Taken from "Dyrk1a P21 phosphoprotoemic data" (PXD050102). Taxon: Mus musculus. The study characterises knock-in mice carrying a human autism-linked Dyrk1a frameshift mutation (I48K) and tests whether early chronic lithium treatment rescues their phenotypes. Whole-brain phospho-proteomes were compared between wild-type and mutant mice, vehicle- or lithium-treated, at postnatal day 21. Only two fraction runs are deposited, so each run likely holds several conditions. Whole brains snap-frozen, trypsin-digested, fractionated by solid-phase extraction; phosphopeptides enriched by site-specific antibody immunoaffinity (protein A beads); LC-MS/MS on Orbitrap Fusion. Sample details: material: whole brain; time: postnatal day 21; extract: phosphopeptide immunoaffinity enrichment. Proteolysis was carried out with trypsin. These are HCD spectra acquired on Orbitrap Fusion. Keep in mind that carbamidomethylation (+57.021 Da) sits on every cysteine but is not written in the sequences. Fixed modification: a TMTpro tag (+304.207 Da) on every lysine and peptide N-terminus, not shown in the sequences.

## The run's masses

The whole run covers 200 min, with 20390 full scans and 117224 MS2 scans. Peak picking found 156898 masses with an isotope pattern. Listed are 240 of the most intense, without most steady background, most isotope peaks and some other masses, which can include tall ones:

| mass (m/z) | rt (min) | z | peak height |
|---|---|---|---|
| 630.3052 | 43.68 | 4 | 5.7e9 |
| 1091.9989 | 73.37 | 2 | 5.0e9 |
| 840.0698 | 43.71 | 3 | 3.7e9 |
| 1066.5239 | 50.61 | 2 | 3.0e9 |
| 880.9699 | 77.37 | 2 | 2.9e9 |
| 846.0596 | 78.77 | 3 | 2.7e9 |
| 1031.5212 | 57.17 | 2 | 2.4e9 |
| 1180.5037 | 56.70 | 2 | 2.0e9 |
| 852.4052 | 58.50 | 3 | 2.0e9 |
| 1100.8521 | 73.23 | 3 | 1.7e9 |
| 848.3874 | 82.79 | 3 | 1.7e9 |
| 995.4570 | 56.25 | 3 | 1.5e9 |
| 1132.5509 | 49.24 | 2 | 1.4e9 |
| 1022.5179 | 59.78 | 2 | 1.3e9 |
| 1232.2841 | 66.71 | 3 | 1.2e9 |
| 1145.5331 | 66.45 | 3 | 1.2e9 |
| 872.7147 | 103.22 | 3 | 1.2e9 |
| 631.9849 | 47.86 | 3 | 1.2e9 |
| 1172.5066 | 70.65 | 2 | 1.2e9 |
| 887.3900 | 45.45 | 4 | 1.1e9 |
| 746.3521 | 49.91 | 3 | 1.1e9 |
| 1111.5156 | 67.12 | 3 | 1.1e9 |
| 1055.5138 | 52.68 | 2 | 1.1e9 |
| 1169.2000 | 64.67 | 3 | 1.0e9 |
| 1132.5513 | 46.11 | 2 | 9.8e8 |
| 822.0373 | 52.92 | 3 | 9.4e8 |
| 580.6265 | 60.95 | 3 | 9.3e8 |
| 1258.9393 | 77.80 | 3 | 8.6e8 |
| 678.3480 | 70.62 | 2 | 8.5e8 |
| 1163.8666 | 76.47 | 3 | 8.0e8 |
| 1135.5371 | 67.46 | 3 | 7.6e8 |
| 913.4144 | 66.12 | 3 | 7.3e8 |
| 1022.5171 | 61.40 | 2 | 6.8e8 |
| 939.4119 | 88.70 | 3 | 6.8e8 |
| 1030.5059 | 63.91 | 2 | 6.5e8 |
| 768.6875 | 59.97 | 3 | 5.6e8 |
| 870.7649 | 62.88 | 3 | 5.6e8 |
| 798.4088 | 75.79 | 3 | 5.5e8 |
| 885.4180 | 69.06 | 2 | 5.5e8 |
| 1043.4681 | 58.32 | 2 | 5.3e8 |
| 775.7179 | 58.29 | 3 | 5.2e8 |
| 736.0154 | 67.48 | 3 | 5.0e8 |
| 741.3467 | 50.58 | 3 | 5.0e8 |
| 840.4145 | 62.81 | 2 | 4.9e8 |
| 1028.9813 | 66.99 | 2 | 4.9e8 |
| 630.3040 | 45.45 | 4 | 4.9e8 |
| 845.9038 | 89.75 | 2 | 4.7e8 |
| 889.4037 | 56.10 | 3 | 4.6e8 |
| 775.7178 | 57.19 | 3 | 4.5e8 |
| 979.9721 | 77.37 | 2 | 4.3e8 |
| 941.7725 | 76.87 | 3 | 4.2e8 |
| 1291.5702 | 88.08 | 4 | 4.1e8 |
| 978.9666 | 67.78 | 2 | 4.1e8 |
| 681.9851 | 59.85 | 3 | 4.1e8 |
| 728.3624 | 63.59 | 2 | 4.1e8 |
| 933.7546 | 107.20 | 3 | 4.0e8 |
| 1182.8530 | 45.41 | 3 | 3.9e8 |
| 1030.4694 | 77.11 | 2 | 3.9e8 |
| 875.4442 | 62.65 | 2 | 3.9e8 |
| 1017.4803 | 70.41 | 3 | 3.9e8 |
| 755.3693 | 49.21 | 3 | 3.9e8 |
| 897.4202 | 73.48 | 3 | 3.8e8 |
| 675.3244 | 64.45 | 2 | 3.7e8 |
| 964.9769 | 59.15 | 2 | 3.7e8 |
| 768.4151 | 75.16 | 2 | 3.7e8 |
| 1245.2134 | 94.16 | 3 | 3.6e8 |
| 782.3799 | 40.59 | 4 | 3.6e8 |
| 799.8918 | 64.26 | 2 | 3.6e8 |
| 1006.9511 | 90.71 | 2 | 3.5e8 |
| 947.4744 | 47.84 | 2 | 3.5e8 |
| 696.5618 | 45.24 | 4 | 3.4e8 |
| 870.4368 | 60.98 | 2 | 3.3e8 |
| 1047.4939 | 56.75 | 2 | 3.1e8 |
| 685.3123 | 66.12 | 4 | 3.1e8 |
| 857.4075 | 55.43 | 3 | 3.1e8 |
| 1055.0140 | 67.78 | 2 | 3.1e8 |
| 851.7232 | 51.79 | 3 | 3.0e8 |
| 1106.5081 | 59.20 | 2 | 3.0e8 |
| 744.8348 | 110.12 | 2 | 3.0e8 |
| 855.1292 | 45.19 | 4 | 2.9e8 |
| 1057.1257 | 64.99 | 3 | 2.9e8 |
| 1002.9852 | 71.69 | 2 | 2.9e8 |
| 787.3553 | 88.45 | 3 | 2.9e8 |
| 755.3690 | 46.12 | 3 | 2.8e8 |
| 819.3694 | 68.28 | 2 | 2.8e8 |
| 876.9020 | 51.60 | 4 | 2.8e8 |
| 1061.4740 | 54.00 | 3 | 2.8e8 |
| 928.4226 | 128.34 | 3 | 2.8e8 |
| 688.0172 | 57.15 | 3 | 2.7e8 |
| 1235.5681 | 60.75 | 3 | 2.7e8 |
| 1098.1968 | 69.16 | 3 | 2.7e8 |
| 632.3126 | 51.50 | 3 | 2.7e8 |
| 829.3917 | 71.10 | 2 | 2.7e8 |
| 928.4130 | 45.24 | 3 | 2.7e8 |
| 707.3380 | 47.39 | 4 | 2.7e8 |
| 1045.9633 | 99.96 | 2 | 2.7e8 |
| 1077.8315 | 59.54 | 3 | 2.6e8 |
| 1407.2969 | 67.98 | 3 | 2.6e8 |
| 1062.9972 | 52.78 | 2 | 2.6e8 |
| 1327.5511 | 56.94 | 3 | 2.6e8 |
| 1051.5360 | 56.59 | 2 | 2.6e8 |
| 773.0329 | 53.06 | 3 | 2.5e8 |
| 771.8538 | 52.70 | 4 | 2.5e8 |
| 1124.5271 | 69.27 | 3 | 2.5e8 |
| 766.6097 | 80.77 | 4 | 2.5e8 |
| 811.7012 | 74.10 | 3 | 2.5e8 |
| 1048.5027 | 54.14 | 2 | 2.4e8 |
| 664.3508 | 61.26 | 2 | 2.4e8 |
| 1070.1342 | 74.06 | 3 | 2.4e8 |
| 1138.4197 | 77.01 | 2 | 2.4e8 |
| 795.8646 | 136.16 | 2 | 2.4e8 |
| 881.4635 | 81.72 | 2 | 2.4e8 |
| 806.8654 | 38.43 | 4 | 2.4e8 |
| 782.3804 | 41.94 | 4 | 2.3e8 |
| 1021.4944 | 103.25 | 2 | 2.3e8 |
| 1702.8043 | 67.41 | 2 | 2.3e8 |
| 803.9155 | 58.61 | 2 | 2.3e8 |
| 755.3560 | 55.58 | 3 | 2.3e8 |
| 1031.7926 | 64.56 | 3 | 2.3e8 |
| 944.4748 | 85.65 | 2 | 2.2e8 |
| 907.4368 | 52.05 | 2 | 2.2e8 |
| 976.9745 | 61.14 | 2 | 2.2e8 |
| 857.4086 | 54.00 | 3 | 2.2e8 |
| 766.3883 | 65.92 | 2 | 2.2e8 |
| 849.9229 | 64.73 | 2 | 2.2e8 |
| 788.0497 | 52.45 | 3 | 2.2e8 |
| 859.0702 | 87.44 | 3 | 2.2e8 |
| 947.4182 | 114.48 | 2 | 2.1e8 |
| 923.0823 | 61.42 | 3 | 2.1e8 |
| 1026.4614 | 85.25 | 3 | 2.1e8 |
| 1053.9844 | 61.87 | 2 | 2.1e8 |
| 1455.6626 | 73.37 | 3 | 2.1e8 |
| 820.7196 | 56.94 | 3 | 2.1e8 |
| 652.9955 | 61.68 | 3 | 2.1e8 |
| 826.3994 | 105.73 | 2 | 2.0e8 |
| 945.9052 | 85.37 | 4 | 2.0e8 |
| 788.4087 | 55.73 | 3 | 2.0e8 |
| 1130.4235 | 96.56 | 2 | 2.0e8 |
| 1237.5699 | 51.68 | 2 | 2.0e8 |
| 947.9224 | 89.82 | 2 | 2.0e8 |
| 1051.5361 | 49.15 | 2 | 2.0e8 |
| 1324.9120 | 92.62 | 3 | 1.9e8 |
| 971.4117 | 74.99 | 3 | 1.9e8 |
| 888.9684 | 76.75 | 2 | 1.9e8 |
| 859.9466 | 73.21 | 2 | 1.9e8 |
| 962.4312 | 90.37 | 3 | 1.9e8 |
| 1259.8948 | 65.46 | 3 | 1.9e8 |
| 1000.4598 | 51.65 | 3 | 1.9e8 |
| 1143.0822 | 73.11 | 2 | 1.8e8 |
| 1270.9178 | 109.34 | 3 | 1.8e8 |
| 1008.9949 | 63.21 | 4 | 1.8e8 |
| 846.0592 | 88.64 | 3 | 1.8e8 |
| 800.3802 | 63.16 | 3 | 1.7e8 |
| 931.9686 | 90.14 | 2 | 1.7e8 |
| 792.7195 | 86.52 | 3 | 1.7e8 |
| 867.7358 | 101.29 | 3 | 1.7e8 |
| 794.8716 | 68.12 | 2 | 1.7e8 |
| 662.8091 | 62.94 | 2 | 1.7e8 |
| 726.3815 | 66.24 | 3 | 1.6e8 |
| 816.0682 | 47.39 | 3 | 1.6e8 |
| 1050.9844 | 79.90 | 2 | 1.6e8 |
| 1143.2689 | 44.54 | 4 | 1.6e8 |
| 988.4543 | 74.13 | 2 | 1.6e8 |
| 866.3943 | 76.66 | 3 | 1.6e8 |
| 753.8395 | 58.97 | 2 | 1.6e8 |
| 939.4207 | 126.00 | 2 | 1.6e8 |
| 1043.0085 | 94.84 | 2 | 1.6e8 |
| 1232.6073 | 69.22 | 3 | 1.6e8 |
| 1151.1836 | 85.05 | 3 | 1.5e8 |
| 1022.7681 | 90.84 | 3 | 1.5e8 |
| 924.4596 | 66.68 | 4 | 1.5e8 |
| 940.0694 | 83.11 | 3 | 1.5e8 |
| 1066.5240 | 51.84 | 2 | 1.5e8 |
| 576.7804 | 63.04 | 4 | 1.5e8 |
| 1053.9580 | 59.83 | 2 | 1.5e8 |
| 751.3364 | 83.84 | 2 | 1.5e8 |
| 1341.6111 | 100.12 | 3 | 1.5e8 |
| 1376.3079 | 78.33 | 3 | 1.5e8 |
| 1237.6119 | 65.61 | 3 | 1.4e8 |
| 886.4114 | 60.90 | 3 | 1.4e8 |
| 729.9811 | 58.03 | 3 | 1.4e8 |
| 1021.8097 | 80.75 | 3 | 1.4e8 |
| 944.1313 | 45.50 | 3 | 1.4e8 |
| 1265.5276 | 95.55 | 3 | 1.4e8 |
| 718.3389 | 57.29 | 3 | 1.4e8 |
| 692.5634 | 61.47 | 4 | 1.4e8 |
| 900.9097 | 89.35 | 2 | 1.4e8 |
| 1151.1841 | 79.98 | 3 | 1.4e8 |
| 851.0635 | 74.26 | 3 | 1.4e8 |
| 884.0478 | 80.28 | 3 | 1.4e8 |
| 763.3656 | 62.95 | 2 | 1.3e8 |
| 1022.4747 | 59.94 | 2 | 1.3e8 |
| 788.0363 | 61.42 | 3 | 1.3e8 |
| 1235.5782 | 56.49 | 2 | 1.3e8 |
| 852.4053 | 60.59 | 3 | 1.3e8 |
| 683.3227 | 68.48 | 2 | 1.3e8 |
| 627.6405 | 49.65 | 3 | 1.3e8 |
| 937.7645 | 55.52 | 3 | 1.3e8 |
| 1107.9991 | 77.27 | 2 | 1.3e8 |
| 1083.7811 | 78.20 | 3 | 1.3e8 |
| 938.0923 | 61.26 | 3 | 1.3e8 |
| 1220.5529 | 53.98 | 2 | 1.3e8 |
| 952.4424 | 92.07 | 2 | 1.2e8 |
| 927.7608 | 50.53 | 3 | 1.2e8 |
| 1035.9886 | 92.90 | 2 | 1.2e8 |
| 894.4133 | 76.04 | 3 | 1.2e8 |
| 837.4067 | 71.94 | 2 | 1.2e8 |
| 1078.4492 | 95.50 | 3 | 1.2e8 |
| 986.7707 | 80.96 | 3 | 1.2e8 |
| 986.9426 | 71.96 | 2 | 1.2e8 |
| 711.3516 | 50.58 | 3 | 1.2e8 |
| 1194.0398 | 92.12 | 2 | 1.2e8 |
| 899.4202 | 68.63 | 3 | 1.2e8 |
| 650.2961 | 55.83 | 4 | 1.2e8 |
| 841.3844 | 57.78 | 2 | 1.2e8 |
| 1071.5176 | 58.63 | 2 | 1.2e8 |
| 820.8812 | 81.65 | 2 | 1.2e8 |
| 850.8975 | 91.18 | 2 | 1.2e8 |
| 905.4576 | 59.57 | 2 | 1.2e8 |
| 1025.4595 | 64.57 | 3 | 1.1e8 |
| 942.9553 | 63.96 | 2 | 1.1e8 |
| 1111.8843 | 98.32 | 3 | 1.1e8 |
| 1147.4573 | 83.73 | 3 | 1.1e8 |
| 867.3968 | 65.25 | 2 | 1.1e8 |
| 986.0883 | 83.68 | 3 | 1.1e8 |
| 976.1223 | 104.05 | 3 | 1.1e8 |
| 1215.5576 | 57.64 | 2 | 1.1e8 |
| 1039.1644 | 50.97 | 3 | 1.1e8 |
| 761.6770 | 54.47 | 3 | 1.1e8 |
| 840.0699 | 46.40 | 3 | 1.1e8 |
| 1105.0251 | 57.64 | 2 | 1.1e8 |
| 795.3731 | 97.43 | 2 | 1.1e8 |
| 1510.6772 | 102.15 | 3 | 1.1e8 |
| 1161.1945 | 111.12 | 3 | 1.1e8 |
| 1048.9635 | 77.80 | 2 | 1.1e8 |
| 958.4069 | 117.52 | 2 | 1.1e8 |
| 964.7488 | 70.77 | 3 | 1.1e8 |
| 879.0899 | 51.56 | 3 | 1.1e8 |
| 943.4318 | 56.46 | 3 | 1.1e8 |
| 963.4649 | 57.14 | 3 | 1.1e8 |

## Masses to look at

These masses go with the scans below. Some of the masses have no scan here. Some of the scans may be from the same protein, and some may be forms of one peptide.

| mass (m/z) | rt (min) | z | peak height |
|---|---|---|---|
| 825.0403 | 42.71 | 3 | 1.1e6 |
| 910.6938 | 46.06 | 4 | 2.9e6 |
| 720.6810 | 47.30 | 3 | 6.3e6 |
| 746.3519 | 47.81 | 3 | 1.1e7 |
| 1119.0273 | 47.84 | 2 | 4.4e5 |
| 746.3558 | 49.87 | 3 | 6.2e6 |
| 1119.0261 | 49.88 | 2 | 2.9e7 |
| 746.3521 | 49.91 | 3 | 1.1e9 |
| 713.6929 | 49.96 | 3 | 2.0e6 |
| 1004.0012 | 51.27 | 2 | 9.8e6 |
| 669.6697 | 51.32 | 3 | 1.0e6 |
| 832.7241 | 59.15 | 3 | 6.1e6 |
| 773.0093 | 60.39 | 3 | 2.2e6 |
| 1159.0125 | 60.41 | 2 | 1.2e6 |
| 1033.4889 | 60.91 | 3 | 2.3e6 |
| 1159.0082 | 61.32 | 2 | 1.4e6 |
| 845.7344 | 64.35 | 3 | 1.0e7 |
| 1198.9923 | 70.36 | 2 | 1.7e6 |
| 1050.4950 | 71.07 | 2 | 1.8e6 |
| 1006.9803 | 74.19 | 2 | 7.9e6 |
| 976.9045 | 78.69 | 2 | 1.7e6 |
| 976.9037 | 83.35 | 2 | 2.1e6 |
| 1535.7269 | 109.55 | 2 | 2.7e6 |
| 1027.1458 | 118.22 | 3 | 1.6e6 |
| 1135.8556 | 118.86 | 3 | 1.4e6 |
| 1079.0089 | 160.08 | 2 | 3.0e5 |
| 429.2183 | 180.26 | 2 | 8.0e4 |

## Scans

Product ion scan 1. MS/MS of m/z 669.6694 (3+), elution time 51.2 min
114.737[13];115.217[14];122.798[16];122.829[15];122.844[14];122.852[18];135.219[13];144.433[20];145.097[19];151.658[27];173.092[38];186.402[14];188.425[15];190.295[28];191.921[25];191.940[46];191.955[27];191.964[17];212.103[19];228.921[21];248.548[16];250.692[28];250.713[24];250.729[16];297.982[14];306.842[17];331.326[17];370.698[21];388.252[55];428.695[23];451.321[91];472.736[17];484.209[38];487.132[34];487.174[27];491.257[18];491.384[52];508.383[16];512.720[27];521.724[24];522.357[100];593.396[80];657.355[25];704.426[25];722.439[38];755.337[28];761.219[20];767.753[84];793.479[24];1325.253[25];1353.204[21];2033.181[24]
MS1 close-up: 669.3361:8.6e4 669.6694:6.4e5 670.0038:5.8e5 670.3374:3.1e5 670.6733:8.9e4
Top candidate: T(+79.97)PGDTEGATAEAAK
Confidence: highly likely
Source protein: Cortactin-binding protein 2 (Cttnbp2, B9EJA2)
Peak assignments:
y1+ 451.321
y2+ 522.357
y3+ 593.396
b4-H3PO4+ 657.355
y4-H2O+ 704.426
y4+ 722.439
b4+ 755.337
y5+ 793.479

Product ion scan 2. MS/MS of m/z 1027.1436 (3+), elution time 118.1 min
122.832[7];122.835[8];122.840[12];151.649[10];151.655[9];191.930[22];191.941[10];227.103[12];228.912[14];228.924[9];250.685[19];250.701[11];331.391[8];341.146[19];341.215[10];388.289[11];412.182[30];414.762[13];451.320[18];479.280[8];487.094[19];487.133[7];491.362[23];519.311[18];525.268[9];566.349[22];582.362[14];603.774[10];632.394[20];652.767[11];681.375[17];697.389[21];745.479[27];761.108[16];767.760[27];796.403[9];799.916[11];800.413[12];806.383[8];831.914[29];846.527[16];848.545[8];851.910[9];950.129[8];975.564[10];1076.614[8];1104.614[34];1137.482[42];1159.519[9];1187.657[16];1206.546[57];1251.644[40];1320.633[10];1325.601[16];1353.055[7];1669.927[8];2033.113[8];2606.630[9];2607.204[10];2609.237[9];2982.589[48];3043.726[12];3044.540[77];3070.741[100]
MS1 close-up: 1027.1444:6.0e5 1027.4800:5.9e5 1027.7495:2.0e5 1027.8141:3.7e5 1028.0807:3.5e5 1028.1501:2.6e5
Top candidate: VDIITEEM(+15.99)PENALPS(+79.97)DEDDKD
Confidence: almost certain
Source protein: AP-3 complex subunit delta-1 (Ap3d1, O54774)
Peak assignments:
int. PEN 341.146
int. PENA 412.182
b2+ 519.311
int. PENAL 525.268
y2+ 566.349
y8-H3PO4++ 603.774
b3+ 632.394
y8++ 652.767
y3+ 681.375
b4+ 745.479
y4+ 796.403
b5+ 846.527
b6+ 975.564
a7+ 1076.614
b7+ 1104.614
b8-CH4SO+ 1187.657
y8-H3PO4+ 1206.546
b8+ 1251.644

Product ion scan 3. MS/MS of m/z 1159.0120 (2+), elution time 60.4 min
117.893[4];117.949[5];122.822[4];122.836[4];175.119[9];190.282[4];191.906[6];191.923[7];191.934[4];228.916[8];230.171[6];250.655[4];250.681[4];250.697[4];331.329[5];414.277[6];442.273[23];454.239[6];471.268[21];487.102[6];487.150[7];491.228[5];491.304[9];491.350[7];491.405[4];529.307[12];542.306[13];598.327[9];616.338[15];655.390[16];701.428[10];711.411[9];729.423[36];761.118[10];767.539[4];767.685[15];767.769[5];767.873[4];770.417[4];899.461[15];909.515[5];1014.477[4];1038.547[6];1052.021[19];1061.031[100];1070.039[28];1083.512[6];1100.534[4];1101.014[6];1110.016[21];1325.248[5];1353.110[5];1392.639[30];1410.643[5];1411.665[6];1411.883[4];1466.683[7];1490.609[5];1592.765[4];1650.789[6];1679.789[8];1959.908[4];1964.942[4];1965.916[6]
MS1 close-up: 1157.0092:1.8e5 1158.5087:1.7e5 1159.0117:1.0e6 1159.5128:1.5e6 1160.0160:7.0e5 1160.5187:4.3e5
Top candidate: HSSLPT(+79.97)ES(+79.97)DEDIAPAQR
Confidence: almost certain
Source protein: AP-3 complex subunit delta-1 (Ap3d1, O54774)
Peak assignments:
y1+ 175.119
a1+ 414.277
b1+ 442.273
y4-NH3+ 454.239
y4+ 471.268
b2+ 529.307
y5+ 542.306
b3-H2O+ 598.327
b3+ 616.338
y6+ 655.390
a4+ 701.428
b4-H2O+ 711.411
b4+ 729.423
y7+ 770.417
y8+ 899.461
b6-H3PO4+ 909.515
b7-H3PO4+ 1038.547
y10-H3PO4+ 1083.512
precursor-H3PO4++ 1110.016
y13-H3PO4+ 1490.609

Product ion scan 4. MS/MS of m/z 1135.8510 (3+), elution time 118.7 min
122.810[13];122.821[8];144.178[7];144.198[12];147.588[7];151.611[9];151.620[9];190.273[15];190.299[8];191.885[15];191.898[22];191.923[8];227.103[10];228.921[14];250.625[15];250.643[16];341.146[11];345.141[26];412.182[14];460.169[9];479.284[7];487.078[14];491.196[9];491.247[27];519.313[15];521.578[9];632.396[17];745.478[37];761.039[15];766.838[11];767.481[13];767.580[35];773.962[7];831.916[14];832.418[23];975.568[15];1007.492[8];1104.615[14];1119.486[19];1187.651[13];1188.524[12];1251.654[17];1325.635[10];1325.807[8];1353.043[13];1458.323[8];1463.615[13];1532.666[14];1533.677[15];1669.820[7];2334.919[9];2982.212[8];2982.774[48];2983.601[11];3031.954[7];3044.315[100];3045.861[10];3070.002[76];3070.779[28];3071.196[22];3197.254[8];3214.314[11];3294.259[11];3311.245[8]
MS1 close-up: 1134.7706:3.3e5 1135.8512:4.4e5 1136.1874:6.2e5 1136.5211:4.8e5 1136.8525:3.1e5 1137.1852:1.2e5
Against scan 2, the neutral mass is about 326.12 Da heavier. Recurring here: that scan's b2+, b3+, b4+, b6+, b7+ and b8+. Shifted by that mass: that scan's y3+ to 1007.492 (y6+ here).
Top candidate: VDIITEEM(+15.99)PENALPS(+79.97)DEDDKDPND
Confidence: highly likely
Source protein: AP-3 complex subunit delta-1 (Ap3d1, O54774)
Peak assignments:
y3+ 345.141
y4+ 460.169
b2+ 519.313
b3+ 632.396
b4+ 745.478
y11-H3PO4++ 766.838
b6+ 975.568
y6+ 1007.492
b7+ 1104.615
b8-CH4SO+ 1187.651
b8+ 1251.654
y11-H3PO4+ 1532.666
y11-H3PO4+ M+1 1533.677

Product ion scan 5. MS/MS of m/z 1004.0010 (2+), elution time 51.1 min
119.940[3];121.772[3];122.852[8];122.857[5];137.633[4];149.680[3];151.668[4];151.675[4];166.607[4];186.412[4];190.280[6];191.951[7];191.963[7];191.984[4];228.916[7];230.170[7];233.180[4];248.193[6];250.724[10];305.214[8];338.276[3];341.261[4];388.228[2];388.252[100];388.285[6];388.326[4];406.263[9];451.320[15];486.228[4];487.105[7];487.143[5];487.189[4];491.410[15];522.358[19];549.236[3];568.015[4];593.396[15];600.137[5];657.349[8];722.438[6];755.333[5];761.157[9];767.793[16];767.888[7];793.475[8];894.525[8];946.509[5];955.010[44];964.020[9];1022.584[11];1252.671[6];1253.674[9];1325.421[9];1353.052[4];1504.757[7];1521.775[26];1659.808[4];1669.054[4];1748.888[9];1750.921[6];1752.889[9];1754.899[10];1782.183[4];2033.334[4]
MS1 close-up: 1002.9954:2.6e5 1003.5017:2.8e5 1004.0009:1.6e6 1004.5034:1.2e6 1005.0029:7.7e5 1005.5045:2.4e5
The same neutral mass as scan 1, at another charge and at about the same time. Shared peaks include that scan's b4+, y1+, y2+, y3+, y4+ and y5+.
Top candidate: T(+79.97)PGDTEGATAEAAK
Confidence: almost certain
Source protein: Cortactin-binding protein 2 (Cttnbp2, B9EJA2)
Peak assignments:
whole tag 305.214
y1+ 451.320
b1+ 486.228
y2+ 522.358
y3+ 593.396
b4-H3PO4+ 657.349
y4+ 722.438
b4+ 755.333
y5+ 793.475
y6+ 894.525
precursor-H3PO4++ 955.010
y8+ 1022.584
y10+ 1252.671
y10+ M+1 1253.674
y13-NH3+ 1504.757
y13+ 1521.775

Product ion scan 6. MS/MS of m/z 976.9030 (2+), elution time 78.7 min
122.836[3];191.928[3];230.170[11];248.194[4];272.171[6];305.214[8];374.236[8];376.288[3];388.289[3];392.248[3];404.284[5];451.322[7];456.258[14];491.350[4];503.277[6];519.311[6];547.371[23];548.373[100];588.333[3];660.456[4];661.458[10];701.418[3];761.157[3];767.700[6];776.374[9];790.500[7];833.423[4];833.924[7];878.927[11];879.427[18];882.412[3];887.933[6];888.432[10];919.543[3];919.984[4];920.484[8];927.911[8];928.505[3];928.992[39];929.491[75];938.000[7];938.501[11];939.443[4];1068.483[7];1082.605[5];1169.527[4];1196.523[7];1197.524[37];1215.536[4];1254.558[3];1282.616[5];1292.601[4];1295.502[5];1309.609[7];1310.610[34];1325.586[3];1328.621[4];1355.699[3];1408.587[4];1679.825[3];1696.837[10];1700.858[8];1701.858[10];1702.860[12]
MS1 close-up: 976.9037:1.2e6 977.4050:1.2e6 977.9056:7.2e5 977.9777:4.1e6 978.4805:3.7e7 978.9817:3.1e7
Top candidate: VDS(+79.97)LGGPCCS(+79.97)PSPR
Confidence: highly likely
Source protein: Isoform 2 of 1-phosphatidylinositol 4,5-bisphosphate phosphodiesterase eta-2 (Plch2, A2AP18-2) (or a close relative)
Peak assignments:
y2+ 272.171
whole tag 305.214
a1+ 376.288
b1+ 404.284
y4+ 456.258
b2+ 519.311
b3-H3PO4+ 588.333
b4-H3PO4+ 701.418
precursor-H3PO4++ 927.911
y11-H3PO4+ 1169.527

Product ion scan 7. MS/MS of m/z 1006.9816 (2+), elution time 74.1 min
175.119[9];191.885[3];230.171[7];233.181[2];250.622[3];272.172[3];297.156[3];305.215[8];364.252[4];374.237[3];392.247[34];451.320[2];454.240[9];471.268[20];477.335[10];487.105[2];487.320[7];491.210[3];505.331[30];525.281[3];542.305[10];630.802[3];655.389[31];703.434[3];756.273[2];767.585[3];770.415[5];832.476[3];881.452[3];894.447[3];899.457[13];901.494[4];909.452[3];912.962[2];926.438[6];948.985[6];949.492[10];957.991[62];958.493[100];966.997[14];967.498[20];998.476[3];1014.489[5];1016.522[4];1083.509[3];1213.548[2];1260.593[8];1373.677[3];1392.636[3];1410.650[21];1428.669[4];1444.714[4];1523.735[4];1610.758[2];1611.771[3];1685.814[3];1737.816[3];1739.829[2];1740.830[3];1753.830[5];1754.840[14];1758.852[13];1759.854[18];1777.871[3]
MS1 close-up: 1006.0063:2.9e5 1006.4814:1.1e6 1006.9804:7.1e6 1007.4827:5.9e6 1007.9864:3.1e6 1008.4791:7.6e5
Against scan 3, this peptide measures about 304.06 Da lighter. Shared peaks include that scan's y1+, y4+, y5+, y6+, y7+ and y8+.
Top candidate: SLPTES(+79.97)DEDIAPAQR
Confidence: almost certain
Source protein: AP-3 complex subunit delta-1 (Ap3d1, O54774)
Peak assignments:
y1+ 175.119
int. PAQ 297.156
whole tag 305.215
a1+ 364.252
b1+ 392.247
y4-NH3+ 454.240
y4+ 471.268
a2+ 477.335
b2-H2O+ 487.320
b2+ 505.331
y5-NH3+ 525.281
y5+ 542.305
y6+ 655.389
b4+ 703.434
y7+ 770.415
b5+ 832.476
y8-H2O+ 881.452
y8+ 899.457
b6-H3PO4+ 901.494
precursor-H3PO4++ 957.991
precursor-H3PO4++ M+1 958.493
precursor-NH3++ 998.476
y9+ 1014.489
b7-H3PO4+ 1016.522
y10-H3PO4+ 1083.509
b9-H3PO4+ 1260.593
b10-H3PO4+ 1373.677
y13-H3PO4+ 1410.650
b11-H3PO4+ 1444.714
y14-H3PO4+ 1523.735

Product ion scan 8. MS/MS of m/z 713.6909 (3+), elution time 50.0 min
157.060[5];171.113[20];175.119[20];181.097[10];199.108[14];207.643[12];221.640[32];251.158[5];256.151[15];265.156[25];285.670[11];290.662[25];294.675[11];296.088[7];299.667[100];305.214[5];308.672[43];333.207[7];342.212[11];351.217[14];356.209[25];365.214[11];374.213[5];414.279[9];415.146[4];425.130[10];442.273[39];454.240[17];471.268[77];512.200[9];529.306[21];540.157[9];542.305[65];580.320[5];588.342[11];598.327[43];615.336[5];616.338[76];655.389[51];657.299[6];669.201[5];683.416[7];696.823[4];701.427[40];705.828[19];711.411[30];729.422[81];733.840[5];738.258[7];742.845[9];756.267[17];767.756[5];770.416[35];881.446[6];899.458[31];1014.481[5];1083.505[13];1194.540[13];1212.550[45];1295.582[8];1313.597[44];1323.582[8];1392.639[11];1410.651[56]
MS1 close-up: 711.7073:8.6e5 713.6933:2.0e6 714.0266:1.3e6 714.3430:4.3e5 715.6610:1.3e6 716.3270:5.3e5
Against scan 3, the neutral mass is about 177.96 Da lighter. Recurring here: that scan's b3+, b4+, y1+, y4+, y5+, y6+, y7+ and y8+.
Top candidate: HSSLPTES(-18.01)DEDIAPAQR
Confidence: highly likely
Source protein: AP-3 complex subunit delta-1 (Ap3d1, O54774)
Peak assignments:
int. PT-CO 171.113
y1+ 175.119
int. PT-H2O 181.097
int. PT 199.108
b1++ 221.640
b2-H2O++ 256.151
b2++ 265.156
b3-H2O++ 299.667
whole tag 305.214
b3++ 308.672
b4-H2O++ 356.209
b4++ 365.214
y3+ 374.213
a1+ 414.279
int. TES(-18.01)D 415.146
b1+ 442.273
y4-NH3+ 454.240
y4+ 471.268
int. PTES(-18.01)D 512.200
b2+ 529.306
y5+ 542.305
a3+ 588.342
b3-H2O+ 598.327
b3+ 616.338
y6+ 655.389
y12++ 657.299
y13-H2O++ 696.823
a4+ 701.427
y13++ 705.828
b4-H2O+ 711.411
b4+ 729.422
b11-H2O++ 733.840
b11++ 742.845
y7+ 770.416
y8-H2O+ 881.446
y8+ 899.458
y9+ 1014.481
y10+ 1083.505
y11-H2O+ 1194.540
y11+ 1212.550
y12-H2O+ 1295.582
y12+ 1313.597
y13-H2O+ 1392.639
y13+ 1410.651

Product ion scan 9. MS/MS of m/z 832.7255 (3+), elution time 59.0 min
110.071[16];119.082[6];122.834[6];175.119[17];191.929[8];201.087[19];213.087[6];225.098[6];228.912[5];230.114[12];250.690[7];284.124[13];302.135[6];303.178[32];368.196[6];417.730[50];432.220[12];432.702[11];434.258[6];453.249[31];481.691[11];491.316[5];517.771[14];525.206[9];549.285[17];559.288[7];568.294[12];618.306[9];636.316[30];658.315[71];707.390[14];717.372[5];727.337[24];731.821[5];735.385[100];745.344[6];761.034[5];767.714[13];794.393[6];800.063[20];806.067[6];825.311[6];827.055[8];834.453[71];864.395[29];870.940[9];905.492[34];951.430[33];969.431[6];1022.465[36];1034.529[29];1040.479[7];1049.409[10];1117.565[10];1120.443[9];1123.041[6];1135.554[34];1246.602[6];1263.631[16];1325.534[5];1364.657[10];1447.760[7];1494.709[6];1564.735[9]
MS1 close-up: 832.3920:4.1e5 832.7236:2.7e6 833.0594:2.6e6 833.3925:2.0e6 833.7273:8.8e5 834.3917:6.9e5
Top candidate: EDSVVAETQLASHS(+79.97)PEEQR
Confidence: almost certain
Source protein: LIM domain only 7 (Lmo7, A0AAQ4VMW3)
Peak assignments:
immonium H 110.071
y1+ 175.119
int. AE 201.087
int. SH 225.098
int. TQ 230.114
int. DSV-H2O 284.124
int. DSV 302.135
y2+ 303.178
y3+ 432.220
y7-H3PO4++ 432.702
b1+ 434.258
y7++ 481.691
y8++ 525.206
b2+ 549.285
b3-H2O+ 618.306
b3+ 636.316
y5+ 658.315
a4+ 707.390
b4-H2O+ 717.372
y6-H3PO4+ 727.337
y12++ 731.821
b4+ 735.385
precursor-H3PO4+++ 800.063
y6+ 825.311
precursor-NH3+++ 827.055
b5+ 834.453
y7-H3PO4+ 864.395
b14-H3PO4++ 870.940
b6+ 905.492
y8-H3PO4+ 951.430
y9-H3PO4+ 1022.465
b7+ 1034.529
y8+ 1049.409
b8-H2O+ 1117.565
y9+ 1120.443
y10-H3PO4+ 1135.554
b9-NH3+ 1246.602
b9+ 1263.631
y12-H3PO4+ 1364.657
b11+ 1447.760
y14-H3PO4+ 1564.735

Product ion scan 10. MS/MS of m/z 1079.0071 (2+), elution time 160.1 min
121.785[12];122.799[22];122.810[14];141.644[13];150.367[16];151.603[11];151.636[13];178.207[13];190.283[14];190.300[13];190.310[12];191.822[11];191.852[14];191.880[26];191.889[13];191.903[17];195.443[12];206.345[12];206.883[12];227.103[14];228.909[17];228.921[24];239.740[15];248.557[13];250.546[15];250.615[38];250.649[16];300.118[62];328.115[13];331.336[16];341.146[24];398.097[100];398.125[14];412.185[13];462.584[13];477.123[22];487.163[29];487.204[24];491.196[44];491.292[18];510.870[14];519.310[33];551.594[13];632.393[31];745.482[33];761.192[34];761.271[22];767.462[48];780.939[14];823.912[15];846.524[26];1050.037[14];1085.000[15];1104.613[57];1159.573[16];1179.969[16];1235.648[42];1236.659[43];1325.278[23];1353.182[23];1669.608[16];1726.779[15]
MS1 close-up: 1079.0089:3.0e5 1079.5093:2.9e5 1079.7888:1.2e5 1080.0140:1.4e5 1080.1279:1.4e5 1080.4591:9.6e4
Relative to scan 2, the neutral mass is about 922.41 Da lighter. Shared peaks include that scan's b2+, b3+, b4+, b5+ and b7+.
Top candidate: VDIITEEMPENALPS(+79.97)D
Confidence: more likely than not
Source protein: AP-3 complex subunit delta-1 (Ap3d1, O54774), if the peptide is right
Peak assignments:
y3-H3PO4+ 300.118
int. PEN 341.146
y3+ 398.097
int. PENA 412.185
b2+ 519.310
b3+ 632.393
b4+ 745.482
b5+ 846.524
b7+ 1104.613
b8+ 1235.648
b8+ M+1 1236.659

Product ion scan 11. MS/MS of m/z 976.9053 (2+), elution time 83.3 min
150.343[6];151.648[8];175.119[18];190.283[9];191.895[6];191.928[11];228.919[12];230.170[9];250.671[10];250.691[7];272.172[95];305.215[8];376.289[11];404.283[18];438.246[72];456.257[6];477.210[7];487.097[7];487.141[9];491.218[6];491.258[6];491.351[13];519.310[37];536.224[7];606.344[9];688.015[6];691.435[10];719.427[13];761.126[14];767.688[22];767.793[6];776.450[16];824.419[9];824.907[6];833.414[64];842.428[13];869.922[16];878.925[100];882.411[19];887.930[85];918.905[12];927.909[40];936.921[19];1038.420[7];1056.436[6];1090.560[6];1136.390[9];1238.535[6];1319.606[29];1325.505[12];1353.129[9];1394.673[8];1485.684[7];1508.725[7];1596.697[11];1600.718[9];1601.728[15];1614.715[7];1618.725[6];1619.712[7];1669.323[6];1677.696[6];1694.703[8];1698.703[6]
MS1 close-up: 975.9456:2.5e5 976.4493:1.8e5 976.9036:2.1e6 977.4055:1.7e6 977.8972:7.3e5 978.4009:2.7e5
The same precursor as scan 6, but 5 min later. A modification may sit on another residue here, which would move the fragments between the two sites. Shared peaks include scan 6's b1+, b2+ and y2+.
Top candidate: VDSLGGPCCS(+79.97)PS(+79.97)PR
Confidence: almost certain
Source protein: Isoform 2 of 1-phosphatidylinositol 4,5-bisphosphate phosphodiesterase eta-2 (Plch2, A2AP18-2) (or a close relative)
Peak assignments:
y1+ 175.119
y2+ 272.172
whole tag 305.215
a1+ 376.289
b1+ 404.283
y4-H3PO4+ 438.246
b2+ 519.310
y4+ 536.224
b3+ 606.344
a4+ 691.435
b4+ 719.427
b5+ 776.450
precursor-H3PO4++ 927.909
b8+ 1090.560
b10-H3PO4+ 1319.606

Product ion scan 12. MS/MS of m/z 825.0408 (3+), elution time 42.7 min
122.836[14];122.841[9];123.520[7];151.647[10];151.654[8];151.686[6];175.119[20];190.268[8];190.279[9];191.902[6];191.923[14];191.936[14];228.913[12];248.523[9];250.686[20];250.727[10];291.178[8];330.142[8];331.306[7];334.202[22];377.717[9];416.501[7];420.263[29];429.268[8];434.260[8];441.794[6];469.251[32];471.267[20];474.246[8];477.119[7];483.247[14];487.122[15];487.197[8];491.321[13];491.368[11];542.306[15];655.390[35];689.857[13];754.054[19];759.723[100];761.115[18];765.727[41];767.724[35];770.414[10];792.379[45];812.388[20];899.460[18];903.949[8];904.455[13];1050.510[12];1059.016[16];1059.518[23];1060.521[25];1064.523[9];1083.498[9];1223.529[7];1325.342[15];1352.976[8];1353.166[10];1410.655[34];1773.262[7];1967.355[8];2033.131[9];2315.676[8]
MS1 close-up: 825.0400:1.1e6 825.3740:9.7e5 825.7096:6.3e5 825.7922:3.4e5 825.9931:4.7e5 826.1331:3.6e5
Compared with scan 3, this peptide measures about 156.09 Da heavier. The peaks in common include that scan's y1+, y4+, y5+, y6+, y7+ and y8+.
Top candidate: RHS(+79.97)SLPTES(+79.97)DEDIAPAQR
Confidence: highly likely
Could also be: RHS(+79.97)SLPT(+79.97)ESDEDIAPAQR (less likely)
Too few site-determining ions to place the modification firmly.
Source protein: AP-3 complex subunit delta-1 (Ap3d1, O54774)
Peak assignments, assuming the first:
y1+ 175.119
b2-NH3++ 291.178
b3-H3PO4++ 334.202
b4-H3PO4++ 377.717
b5-H3PO4++ 434.260
y4+ 471.267
b5-H2O++ 474.246
b5++ 483.247
y5+ 542.306
y6+ 655.390
y7+ 770.414
precursor-H3PO4+++ 792.379
y8+ 899.460
y10-H3PO4+ 1083.498
y13-H3PO4+ 1410.655

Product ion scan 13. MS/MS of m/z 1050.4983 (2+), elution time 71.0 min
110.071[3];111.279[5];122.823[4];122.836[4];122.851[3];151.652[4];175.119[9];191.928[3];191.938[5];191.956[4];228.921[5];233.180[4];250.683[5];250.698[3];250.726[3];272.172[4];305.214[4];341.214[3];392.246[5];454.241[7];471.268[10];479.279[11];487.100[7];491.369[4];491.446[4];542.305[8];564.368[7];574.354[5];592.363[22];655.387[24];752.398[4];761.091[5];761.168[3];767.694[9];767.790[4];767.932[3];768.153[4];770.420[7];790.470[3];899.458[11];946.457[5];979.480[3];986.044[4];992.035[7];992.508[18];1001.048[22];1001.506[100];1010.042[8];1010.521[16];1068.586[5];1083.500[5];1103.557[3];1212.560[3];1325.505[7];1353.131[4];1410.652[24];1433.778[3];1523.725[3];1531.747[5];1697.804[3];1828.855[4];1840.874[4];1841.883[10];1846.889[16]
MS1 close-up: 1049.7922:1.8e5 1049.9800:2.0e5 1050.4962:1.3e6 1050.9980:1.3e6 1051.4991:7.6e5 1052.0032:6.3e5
Against scan 7, the neutral mass is about 87.03 Da heavier. The peaks in common include that scan's b1+, y1+, y4+, y5+, y6+, y7+ and y8+. Shifted by that mass: scan 7's b2+ to 592.363 (b3+ here), b4+ to 790.470 (b5+ here).
Top candidate: SSLPTES(+79.97)DEDIAPAQR
Confidence: almost certain
Source protein: AP-3 complex subunit delta-1 (Ap3d1, O54774)
Peak assignments:
y1+ 175.119
whole tag 305.214
b1+ 392.246
y4-NH3+ 454.241
y4+ 471.268
b2+ 479.279
y5+ 542.305
a3+ 564.368
b3-H2O+ 574.354
b3+ 592.363
y6+ 655.387
y7+ 770.420
b5+ 790.470
y8+ 899.458
precursor-H3PO4++ 1001.506
y10-H3PO4+ 1083.500
b8-H3PO4+ 1103.557
y11-H3PO4+ 1212.560
y13-H3PO4+ 1410.652
y14-H3PO4+ 1523.725
b12-H3PO4+ 1531.747

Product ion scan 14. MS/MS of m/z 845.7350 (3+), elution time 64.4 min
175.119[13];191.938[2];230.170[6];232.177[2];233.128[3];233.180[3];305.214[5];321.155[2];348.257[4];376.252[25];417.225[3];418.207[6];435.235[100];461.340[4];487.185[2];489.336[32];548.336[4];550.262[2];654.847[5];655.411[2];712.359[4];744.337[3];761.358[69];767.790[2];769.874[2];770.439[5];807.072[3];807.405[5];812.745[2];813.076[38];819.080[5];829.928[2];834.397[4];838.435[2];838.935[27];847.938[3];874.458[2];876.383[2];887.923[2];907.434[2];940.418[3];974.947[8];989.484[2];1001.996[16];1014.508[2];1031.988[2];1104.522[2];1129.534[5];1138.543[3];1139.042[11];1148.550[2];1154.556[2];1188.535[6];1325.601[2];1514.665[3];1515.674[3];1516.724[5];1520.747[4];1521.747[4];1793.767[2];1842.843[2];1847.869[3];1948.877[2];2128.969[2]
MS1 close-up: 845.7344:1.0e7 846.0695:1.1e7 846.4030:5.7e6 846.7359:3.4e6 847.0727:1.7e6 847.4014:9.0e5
Top candidate: ALPS(+79.97)DEDDKDPNDPYR
Confidence: almost certain
Source protein: AP-3 complex subunit delta-1 (Ap3d1, O54774)
Peak assignments:
y1+ 175.119
whole tag 305.214
y2-NH3+ 321.155
a1+ 348.257
b1+ 376.252
y3-H2O+ 417.225
y3-NH3+ 418.207
y3+ 435.235
a2+ 461.340
b2+ 489.336
int. DK 548.336
y4+ 550.262
y8++ 654.847
b4-H3PO4+ 655.411
y9++ 712.359
y6-NH3+ 744.337
y6+ 761.358
y10++ 769.874
b5-H3PO4+ 770.439
precursor-H3PO4+++ 813.076
y11++ 834.397
b10-H3PO4++ 838.935
y7+ 876.383
b10++ 887.923
y14-H3PO4++ 974.947
b13-H3PO4++ 1001.996
b7-H3PO4+ 1014.508
b8-H3PO4+ 1129.534
y14-H3PO4+ 1948.877

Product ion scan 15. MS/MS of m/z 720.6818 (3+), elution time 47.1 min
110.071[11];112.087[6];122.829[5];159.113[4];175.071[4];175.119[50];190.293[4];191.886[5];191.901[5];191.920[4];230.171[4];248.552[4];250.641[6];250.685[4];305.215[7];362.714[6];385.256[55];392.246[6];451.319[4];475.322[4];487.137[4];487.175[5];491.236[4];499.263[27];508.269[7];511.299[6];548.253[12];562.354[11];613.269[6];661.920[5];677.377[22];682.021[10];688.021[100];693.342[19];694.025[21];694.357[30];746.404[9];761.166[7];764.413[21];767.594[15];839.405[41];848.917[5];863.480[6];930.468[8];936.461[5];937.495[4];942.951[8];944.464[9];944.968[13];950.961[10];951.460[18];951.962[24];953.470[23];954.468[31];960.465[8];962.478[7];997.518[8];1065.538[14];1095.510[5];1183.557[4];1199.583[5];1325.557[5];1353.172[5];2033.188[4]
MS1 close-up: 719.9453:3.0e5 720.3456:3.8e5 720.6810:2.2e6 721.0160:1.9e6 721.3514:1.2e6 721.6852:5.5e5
Top candidate: SGLDSVSDSGEGRGS(+79.97)PLR
Confidence: highly likely
Source protein: LIM domain only 7 (Lmo7, A0AAQ4VMW3)
Peak assignments:
immonium R-NH3 112.087
y1+ 175.119
whole tag 305.215
y7-H3PO4++ 362.714
y3+ 385.256
b1+ 392.246
y10-H3PO4++ 499.263
y5-H3PO4+ 511.299
y10++ 548.253
b3+ 562.354
b4+ 677.377
precursor-H3PO4+++ 688.021
y14-H3PO4++ 693.342
b5-H2O+ 746.404
b5+ 764.413
b15-H3PO4++ 839.405
b6+ 863.480
b17-H3PO4++ 944.464
b17-H3PO4++ M+1 944.968
y10-H3PO4+ 997.518
b8+ 1065.538
y10+ 1095.510
y12-H3PO4+ 1199.583

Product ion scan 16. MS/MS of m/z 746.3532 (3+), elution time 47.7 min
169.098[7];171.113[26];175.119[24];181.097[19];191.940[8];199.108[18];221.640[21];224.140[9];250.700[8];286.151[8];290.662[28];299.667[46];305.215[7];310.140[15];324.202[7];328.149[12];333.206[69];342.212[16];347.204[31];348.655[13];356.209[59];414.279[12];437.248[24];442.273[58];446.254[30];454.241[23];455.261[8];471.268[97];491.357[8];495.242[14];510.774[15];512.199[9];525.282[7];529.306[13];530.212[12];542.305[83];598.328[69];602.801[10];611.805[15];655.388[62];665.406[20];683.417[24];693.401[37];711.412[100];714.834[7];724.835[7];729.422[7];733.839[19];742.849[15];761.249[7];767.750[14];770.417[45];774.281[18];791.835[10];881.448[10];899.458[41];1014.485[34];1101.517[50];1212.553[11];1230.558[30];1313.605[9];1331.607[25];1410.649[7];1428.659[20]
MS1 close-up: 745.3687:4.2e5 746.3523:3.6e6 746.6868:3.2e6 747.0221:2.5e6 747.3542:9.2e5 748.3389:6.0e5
Against scan 3, the neutral mass is about 79.97 Da lighter. The peaks in common include that scan's b1+, b2+, y1+, y4+, y5+, y6+, y7+ and y8+.
Top candidate: HSS(+79.97)LPTESDEDIAPAQR
Confidence: almost certain
Source protein: AP-3 complex subunit delta-1 (Ap3d1, O54774)
Peak assignments:
int. AP 169.098
int. PT-CO 171.113
y1+ 175.119
int. PT-H2O 181.097
int. PT 199.108
b1++ 221.640
y2-NH3+ 286.151
b3-H3PO4++ 299.667
whole tag 305.215
int. PTE-H2O 310.140
int. PTE 328.149
b3++ 348.655
b4-H3PO4++ 356.209
a1+ 414.279
b1+ 442.273
y4-NH3+ 454.241
b6-H3PO4++ 455.261
y4+ 471.268
b6-H2O++ 495.242
y5-NH3+ 525.282
b2+ 529.306
int. PTESD 530.212
y5+ 542.305
b3-H3PO4+ 598.328
y6+ 655.388
b4-H3PO4+ 711.412
y13++ 714.834
b11-H3PO4++ 742.849
y7+ 770.417
b11++ 791.835
y8-H2O+ 881.448
y8+ 899.458
y9+ 1014.485
y10+ 1101.517
y11-H2O+ 1212.553
y11+ 1230.558
y12-H2O+ 1313.605
y12+ 1331.607
y13-H2O+ 1410.649
y13+ 1428.659

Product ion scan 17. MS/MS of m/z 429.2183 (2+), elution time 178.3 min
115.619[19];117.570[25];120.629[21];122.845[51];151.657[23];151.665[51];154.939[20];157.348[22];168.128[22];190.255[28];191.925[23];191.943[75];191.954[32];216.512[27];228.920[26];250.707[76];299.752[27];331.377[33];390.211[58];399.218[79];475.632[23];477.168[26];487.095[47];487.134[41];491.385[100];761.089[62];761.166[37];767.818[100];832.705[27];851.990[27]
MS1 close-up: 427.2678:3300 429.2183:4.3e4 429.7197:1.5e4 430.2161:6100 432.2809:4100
Top candidate: no reliable match

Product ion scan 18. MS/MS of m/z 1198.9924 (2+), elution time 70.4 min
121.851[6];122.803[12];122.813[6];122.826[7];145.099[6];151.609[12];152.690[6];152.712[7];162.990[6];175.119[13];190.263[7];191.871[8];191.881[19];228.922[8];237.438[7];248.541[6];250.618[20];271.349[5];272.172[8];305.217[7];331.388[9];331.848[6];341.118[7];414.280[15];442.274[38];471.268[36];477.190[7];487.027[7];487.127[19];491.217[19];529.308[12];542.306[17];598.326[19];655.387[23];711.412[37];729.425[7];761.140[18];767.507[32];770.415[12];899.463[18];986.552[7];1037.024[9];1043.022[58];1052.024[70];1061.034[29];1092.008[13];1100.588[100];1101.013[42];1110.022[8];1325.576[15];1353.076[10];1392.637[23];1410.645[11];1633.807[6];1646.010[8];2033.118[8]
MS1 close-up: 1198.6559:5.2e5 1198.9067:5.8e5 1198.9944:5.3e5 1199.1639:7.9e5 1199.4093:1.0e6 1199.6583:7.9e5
Compared with scan 3, the neutral mass is about 79.96 Da heavier. Recurring here: that scan's b1+, b2+, y1+, y4+, y5+, y6+, y7+ and y8+.
Top candidate: HSS(+79.97)LPT(+79.97)ES(+79.97)DEDIAPAQR
Confidence: highly likely
Source protein: AP-3 complex subunit delta-1 (Ap3d1, O54774)
Peak assignments:
y1+ 175.119
whole tag 305.217
a1+ 414.280
b1+ 442.274
y4+ 471.268
b2+ 529.308
y5+ 542.306
b3-H3PO4+ 598.326
y6+ 655.387
b4-H3PO4+ 711.412
y7+ 770.415
y8+ 899.463

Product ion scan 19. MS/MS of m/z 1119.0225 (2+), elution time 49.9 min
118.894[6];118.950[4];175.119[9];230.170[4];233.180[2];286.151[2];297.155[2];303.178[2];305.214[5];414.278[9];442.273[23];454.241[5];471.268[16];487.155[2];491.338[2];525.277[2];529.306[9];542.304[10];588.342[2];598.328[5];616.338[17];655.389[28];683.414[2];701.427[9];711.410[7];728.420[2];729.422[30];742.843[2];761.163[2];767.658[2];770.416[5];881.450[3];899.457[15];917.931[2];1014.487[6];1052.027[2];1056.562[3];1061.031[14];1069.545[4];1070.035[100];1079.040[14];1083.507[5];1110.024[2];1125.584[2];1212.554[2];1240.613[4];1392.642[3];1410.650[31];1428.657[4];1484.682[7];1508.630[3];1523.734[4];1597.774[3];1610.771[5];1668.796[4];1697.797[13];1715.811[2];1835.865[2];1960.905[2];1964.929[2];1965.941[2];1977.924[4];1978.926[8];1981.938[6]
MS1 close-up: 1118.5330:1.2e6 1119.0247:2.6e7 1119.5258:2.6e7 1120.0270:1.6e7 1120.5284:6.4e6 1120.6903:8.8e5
The same neutral mass as scan 16, in a different charge state, but 2 min later. A modification may sit on another residue here, which would move the fragments between the two sites. The peaks in common include scan 16's b2+, y1+, y4+, y5+, y6+, y7+, y8+ and y9+.
Top candidate: HSSLPTES(+79.97)DEDIAPAQR
Confidence: almost certain
Source protein: AP-3 complex subunit delta-1 (Ap3d1, O54774)
Peak assignments:
y1+ 175.119
y2-NH3+ 286.151
int. PAQ 297.155
y2+ 303.178
whole tag 305.214
a1+ 414.278
b1+ 442.273
y4-NH3+ 454.241
y4+ 471.268
y5-NH3+ 525.277
b2+ 529.306
y5+ 542.304
a3+ 588.342
b3-H2O+ 598.328
b3+ 616.338
y6+ 655.389
a4+ 701.427
b4-H2O+ 711.410
b4+ 729.422
b11-H3PO4++ 742.843
y7+ 770.416
y8-H2O+ 881.450
y8+ 899.457
y9+ 1014.487
b7+ 1056.562
precursor-H3PO4++ 1070.035
y10-H3PO4+ 1083.507
precursor-H2O++ 1110.024
b8-H3PO4+ 1125.584
y11-H3PO4+ 1212.554
b9-H3PO4+ 1240.613
y13-H3PO4+ 1410.650
b11-H3PO4+ 1484.682
y13+ 1508.630
y14-H3PO4+ 1523.734
b12-H3PO4+ 1597.774
y15-H3PO4+ 1610.771
b13-H3PO4+ 1668.796
y16-H3PO4+ 1697.797

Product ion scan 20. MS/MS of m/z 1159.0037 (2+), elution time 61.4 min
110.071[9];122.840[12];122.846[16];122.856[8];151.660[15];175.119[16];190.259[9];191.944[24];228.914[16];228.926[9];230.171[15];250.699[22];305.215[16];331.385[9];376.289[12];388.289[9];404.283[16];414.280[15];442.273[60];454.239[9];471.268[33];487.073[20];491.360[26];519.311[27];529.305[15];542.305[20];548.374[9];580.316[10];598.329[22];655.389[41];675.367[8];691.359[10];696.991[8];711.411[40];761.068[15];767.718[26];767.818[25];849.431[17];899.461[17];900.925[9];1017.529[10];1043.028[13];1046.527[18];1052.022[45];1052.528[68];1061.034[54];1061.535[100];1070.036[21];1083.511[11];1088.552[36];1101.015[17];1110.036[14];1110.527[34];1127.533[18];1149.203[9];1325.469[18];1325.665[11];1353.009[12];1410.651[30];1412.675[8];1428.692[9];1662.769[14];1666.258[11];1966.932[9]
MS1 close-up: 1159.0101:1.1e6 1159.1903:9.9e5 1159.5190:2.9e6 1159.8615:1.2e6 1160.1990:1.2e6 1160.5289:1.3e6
The same precursor as scan 3. A modification may sit on another residue here, which would move the fragments between the two sites. Recurring here: that scan's b1+, b2+, y1+, y4+, y5+, y6+ and y8+.
Top candidate: HSS(+79.97)LPTES(+79.97)DEDIAPAQR
Confidence: highly likely
Could also be: HSS(+79.97)LPT(+79.97)ESDEDIAPAQR (less likely)
Too few site-determining ions to place the modification firmly.
Source protein: AP-3 complex subunit delta-1 (Ap3d1, O54774)
Peak assignments, assuming the first:
immonium H 110.071
y1+ 175.119
whole tag 305.215
a1+ 414.280
b1+ 442.273
y4-NH3+ 454.239
y4+ 471.268
b2+ 529.305
y5+ 542.305
b3-H3PO4+ 598.329
y6+ 655.389
b4-H3PO4+ 711.411
y8+ 899.461
y10-H3PO4+ 1083.511
y13-H3PO4+ 1410.651

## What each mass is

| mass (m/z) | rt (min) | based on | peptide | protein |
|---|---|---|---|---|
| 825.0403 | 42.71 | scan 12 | RHS(+79.97)SLPTES(+79.97)DEDIAPAQR (site uncertain) | Ap3d1 |
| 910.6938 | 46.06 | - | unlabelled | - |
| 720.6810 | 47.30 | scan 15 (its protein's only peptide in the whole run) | SGLDSVSDSGEGRGS(+79.97)PLR | Lmo7 (rests on one peptide) |
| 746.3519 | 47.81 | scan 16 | HSS(+79.97)LPTESDEDIAPAQR | Ap3d1 |
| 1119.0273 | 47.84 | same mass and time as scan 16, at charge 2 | HSS(+79.97)LPTESDEDIAPAQR | Ap3d1 |
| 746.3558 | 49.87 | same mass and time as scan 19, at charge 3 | HSSLPTES(+79.97)DEDIAPAQR | Ap3d1 |
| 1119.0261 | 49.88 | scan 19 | HSSLPTES(+79.97)DEDIAPAQR | Ap3d1 |
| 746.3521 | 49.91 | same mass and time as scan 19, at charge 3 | HSSLPTES(+79.97)DEDIAPAQR | Ap3d1 |
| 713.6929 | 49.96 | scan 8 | HSSLPTES(-18.01)DEDIAPAQR | Ap3d1 |
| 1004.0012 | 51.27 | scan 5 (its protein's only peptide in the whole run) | T(+79.97)PGDTEGATAEAAK | Cttnbp2 (rests on one peptide) |
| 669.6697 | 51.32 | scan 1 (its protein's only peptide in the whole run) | T(+79.97)PGDTEGATAEAAK | Cttnbp2 (rests on one peptide) |
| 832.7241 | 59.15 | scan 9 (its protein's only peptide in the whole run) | EDSVVAETQLASHS(+79.97)PEEQR | Lmo7 (rests on one peptide) |
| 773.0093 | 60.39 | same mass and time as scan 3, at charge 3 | HSSLPT(+79.97)ES(+79.97)DEDIAPAQR | Ap3d1 |
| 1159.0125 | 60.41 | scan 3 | HSSLPT(+79.97)ES(+79.97)DEDIAPAQR | Ap3d1 |
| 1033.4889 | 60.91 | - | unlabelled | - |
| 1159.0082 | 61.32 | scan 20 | HSS(+79.97)LPTES(+79.97)DEDIAPAQR (site uncertain) | Ap3d1 |
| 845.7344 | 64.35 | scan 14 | ALPS(+79.97)DEDDKDPNDPYR | Ap3d1 |
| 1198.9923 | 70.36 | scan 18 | HSS(+79.97)LPT(+79.97)ES(+79.97)DEDIAPAQR | Ap3d1 |
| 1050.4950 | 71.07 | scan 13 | SSLPTES(+79.97)DEDIAPAQR | Ap3d1 |
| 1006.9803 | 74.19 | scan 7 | SLPTES(+79.97)DEDIAPAQR | Ap3d1 |
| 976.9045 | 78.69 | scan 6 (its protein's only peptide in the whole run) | VDS(+79.97)LGGPCCS(+79.97)PSPR | Plch2 (or a close relative) (rests on one peptide) |
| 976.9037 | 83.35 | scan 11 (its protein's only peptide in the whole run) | VDSLGGPCCS(+79.97)PS(+79.97)PR | Plch2 (or a close relative) (rests on one peptide) |
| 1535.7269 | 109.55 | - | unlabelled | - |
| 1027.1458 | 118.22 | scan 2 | VDIITEEM(+15.99)PENALPS(+79.97)DEDDKD | Ap3d1 |
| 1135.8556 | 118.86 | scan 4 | VDIITEEM(+15.99)PENALPS(+79.97)DEDDKDPND | Ap3d1 |
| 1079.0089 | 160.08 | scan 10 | VDIITEEMPENALPS(+79.97)D (uncertain) | Ap3d1, if the peptide is right |
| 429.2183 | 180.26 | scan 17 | unlabelled | - |

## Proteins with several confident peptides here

- Scans 2, 3, 4, 7, 8, 12, 13, 14, 16, 18, 19 and 20: 7 peptides of AP-3 complex subunit delta-1 (Ap3d1, O54774). These scans cover residues 752-796 of its 1199 residues. Scan 10 may belong here too.
- Scans 9 and 15: 2 peptides of LIM domain only 7 (Lmo7, A0AAQ4VMW3). These scans cover residues 800-818 and 1006-1023 of its 1713 residues.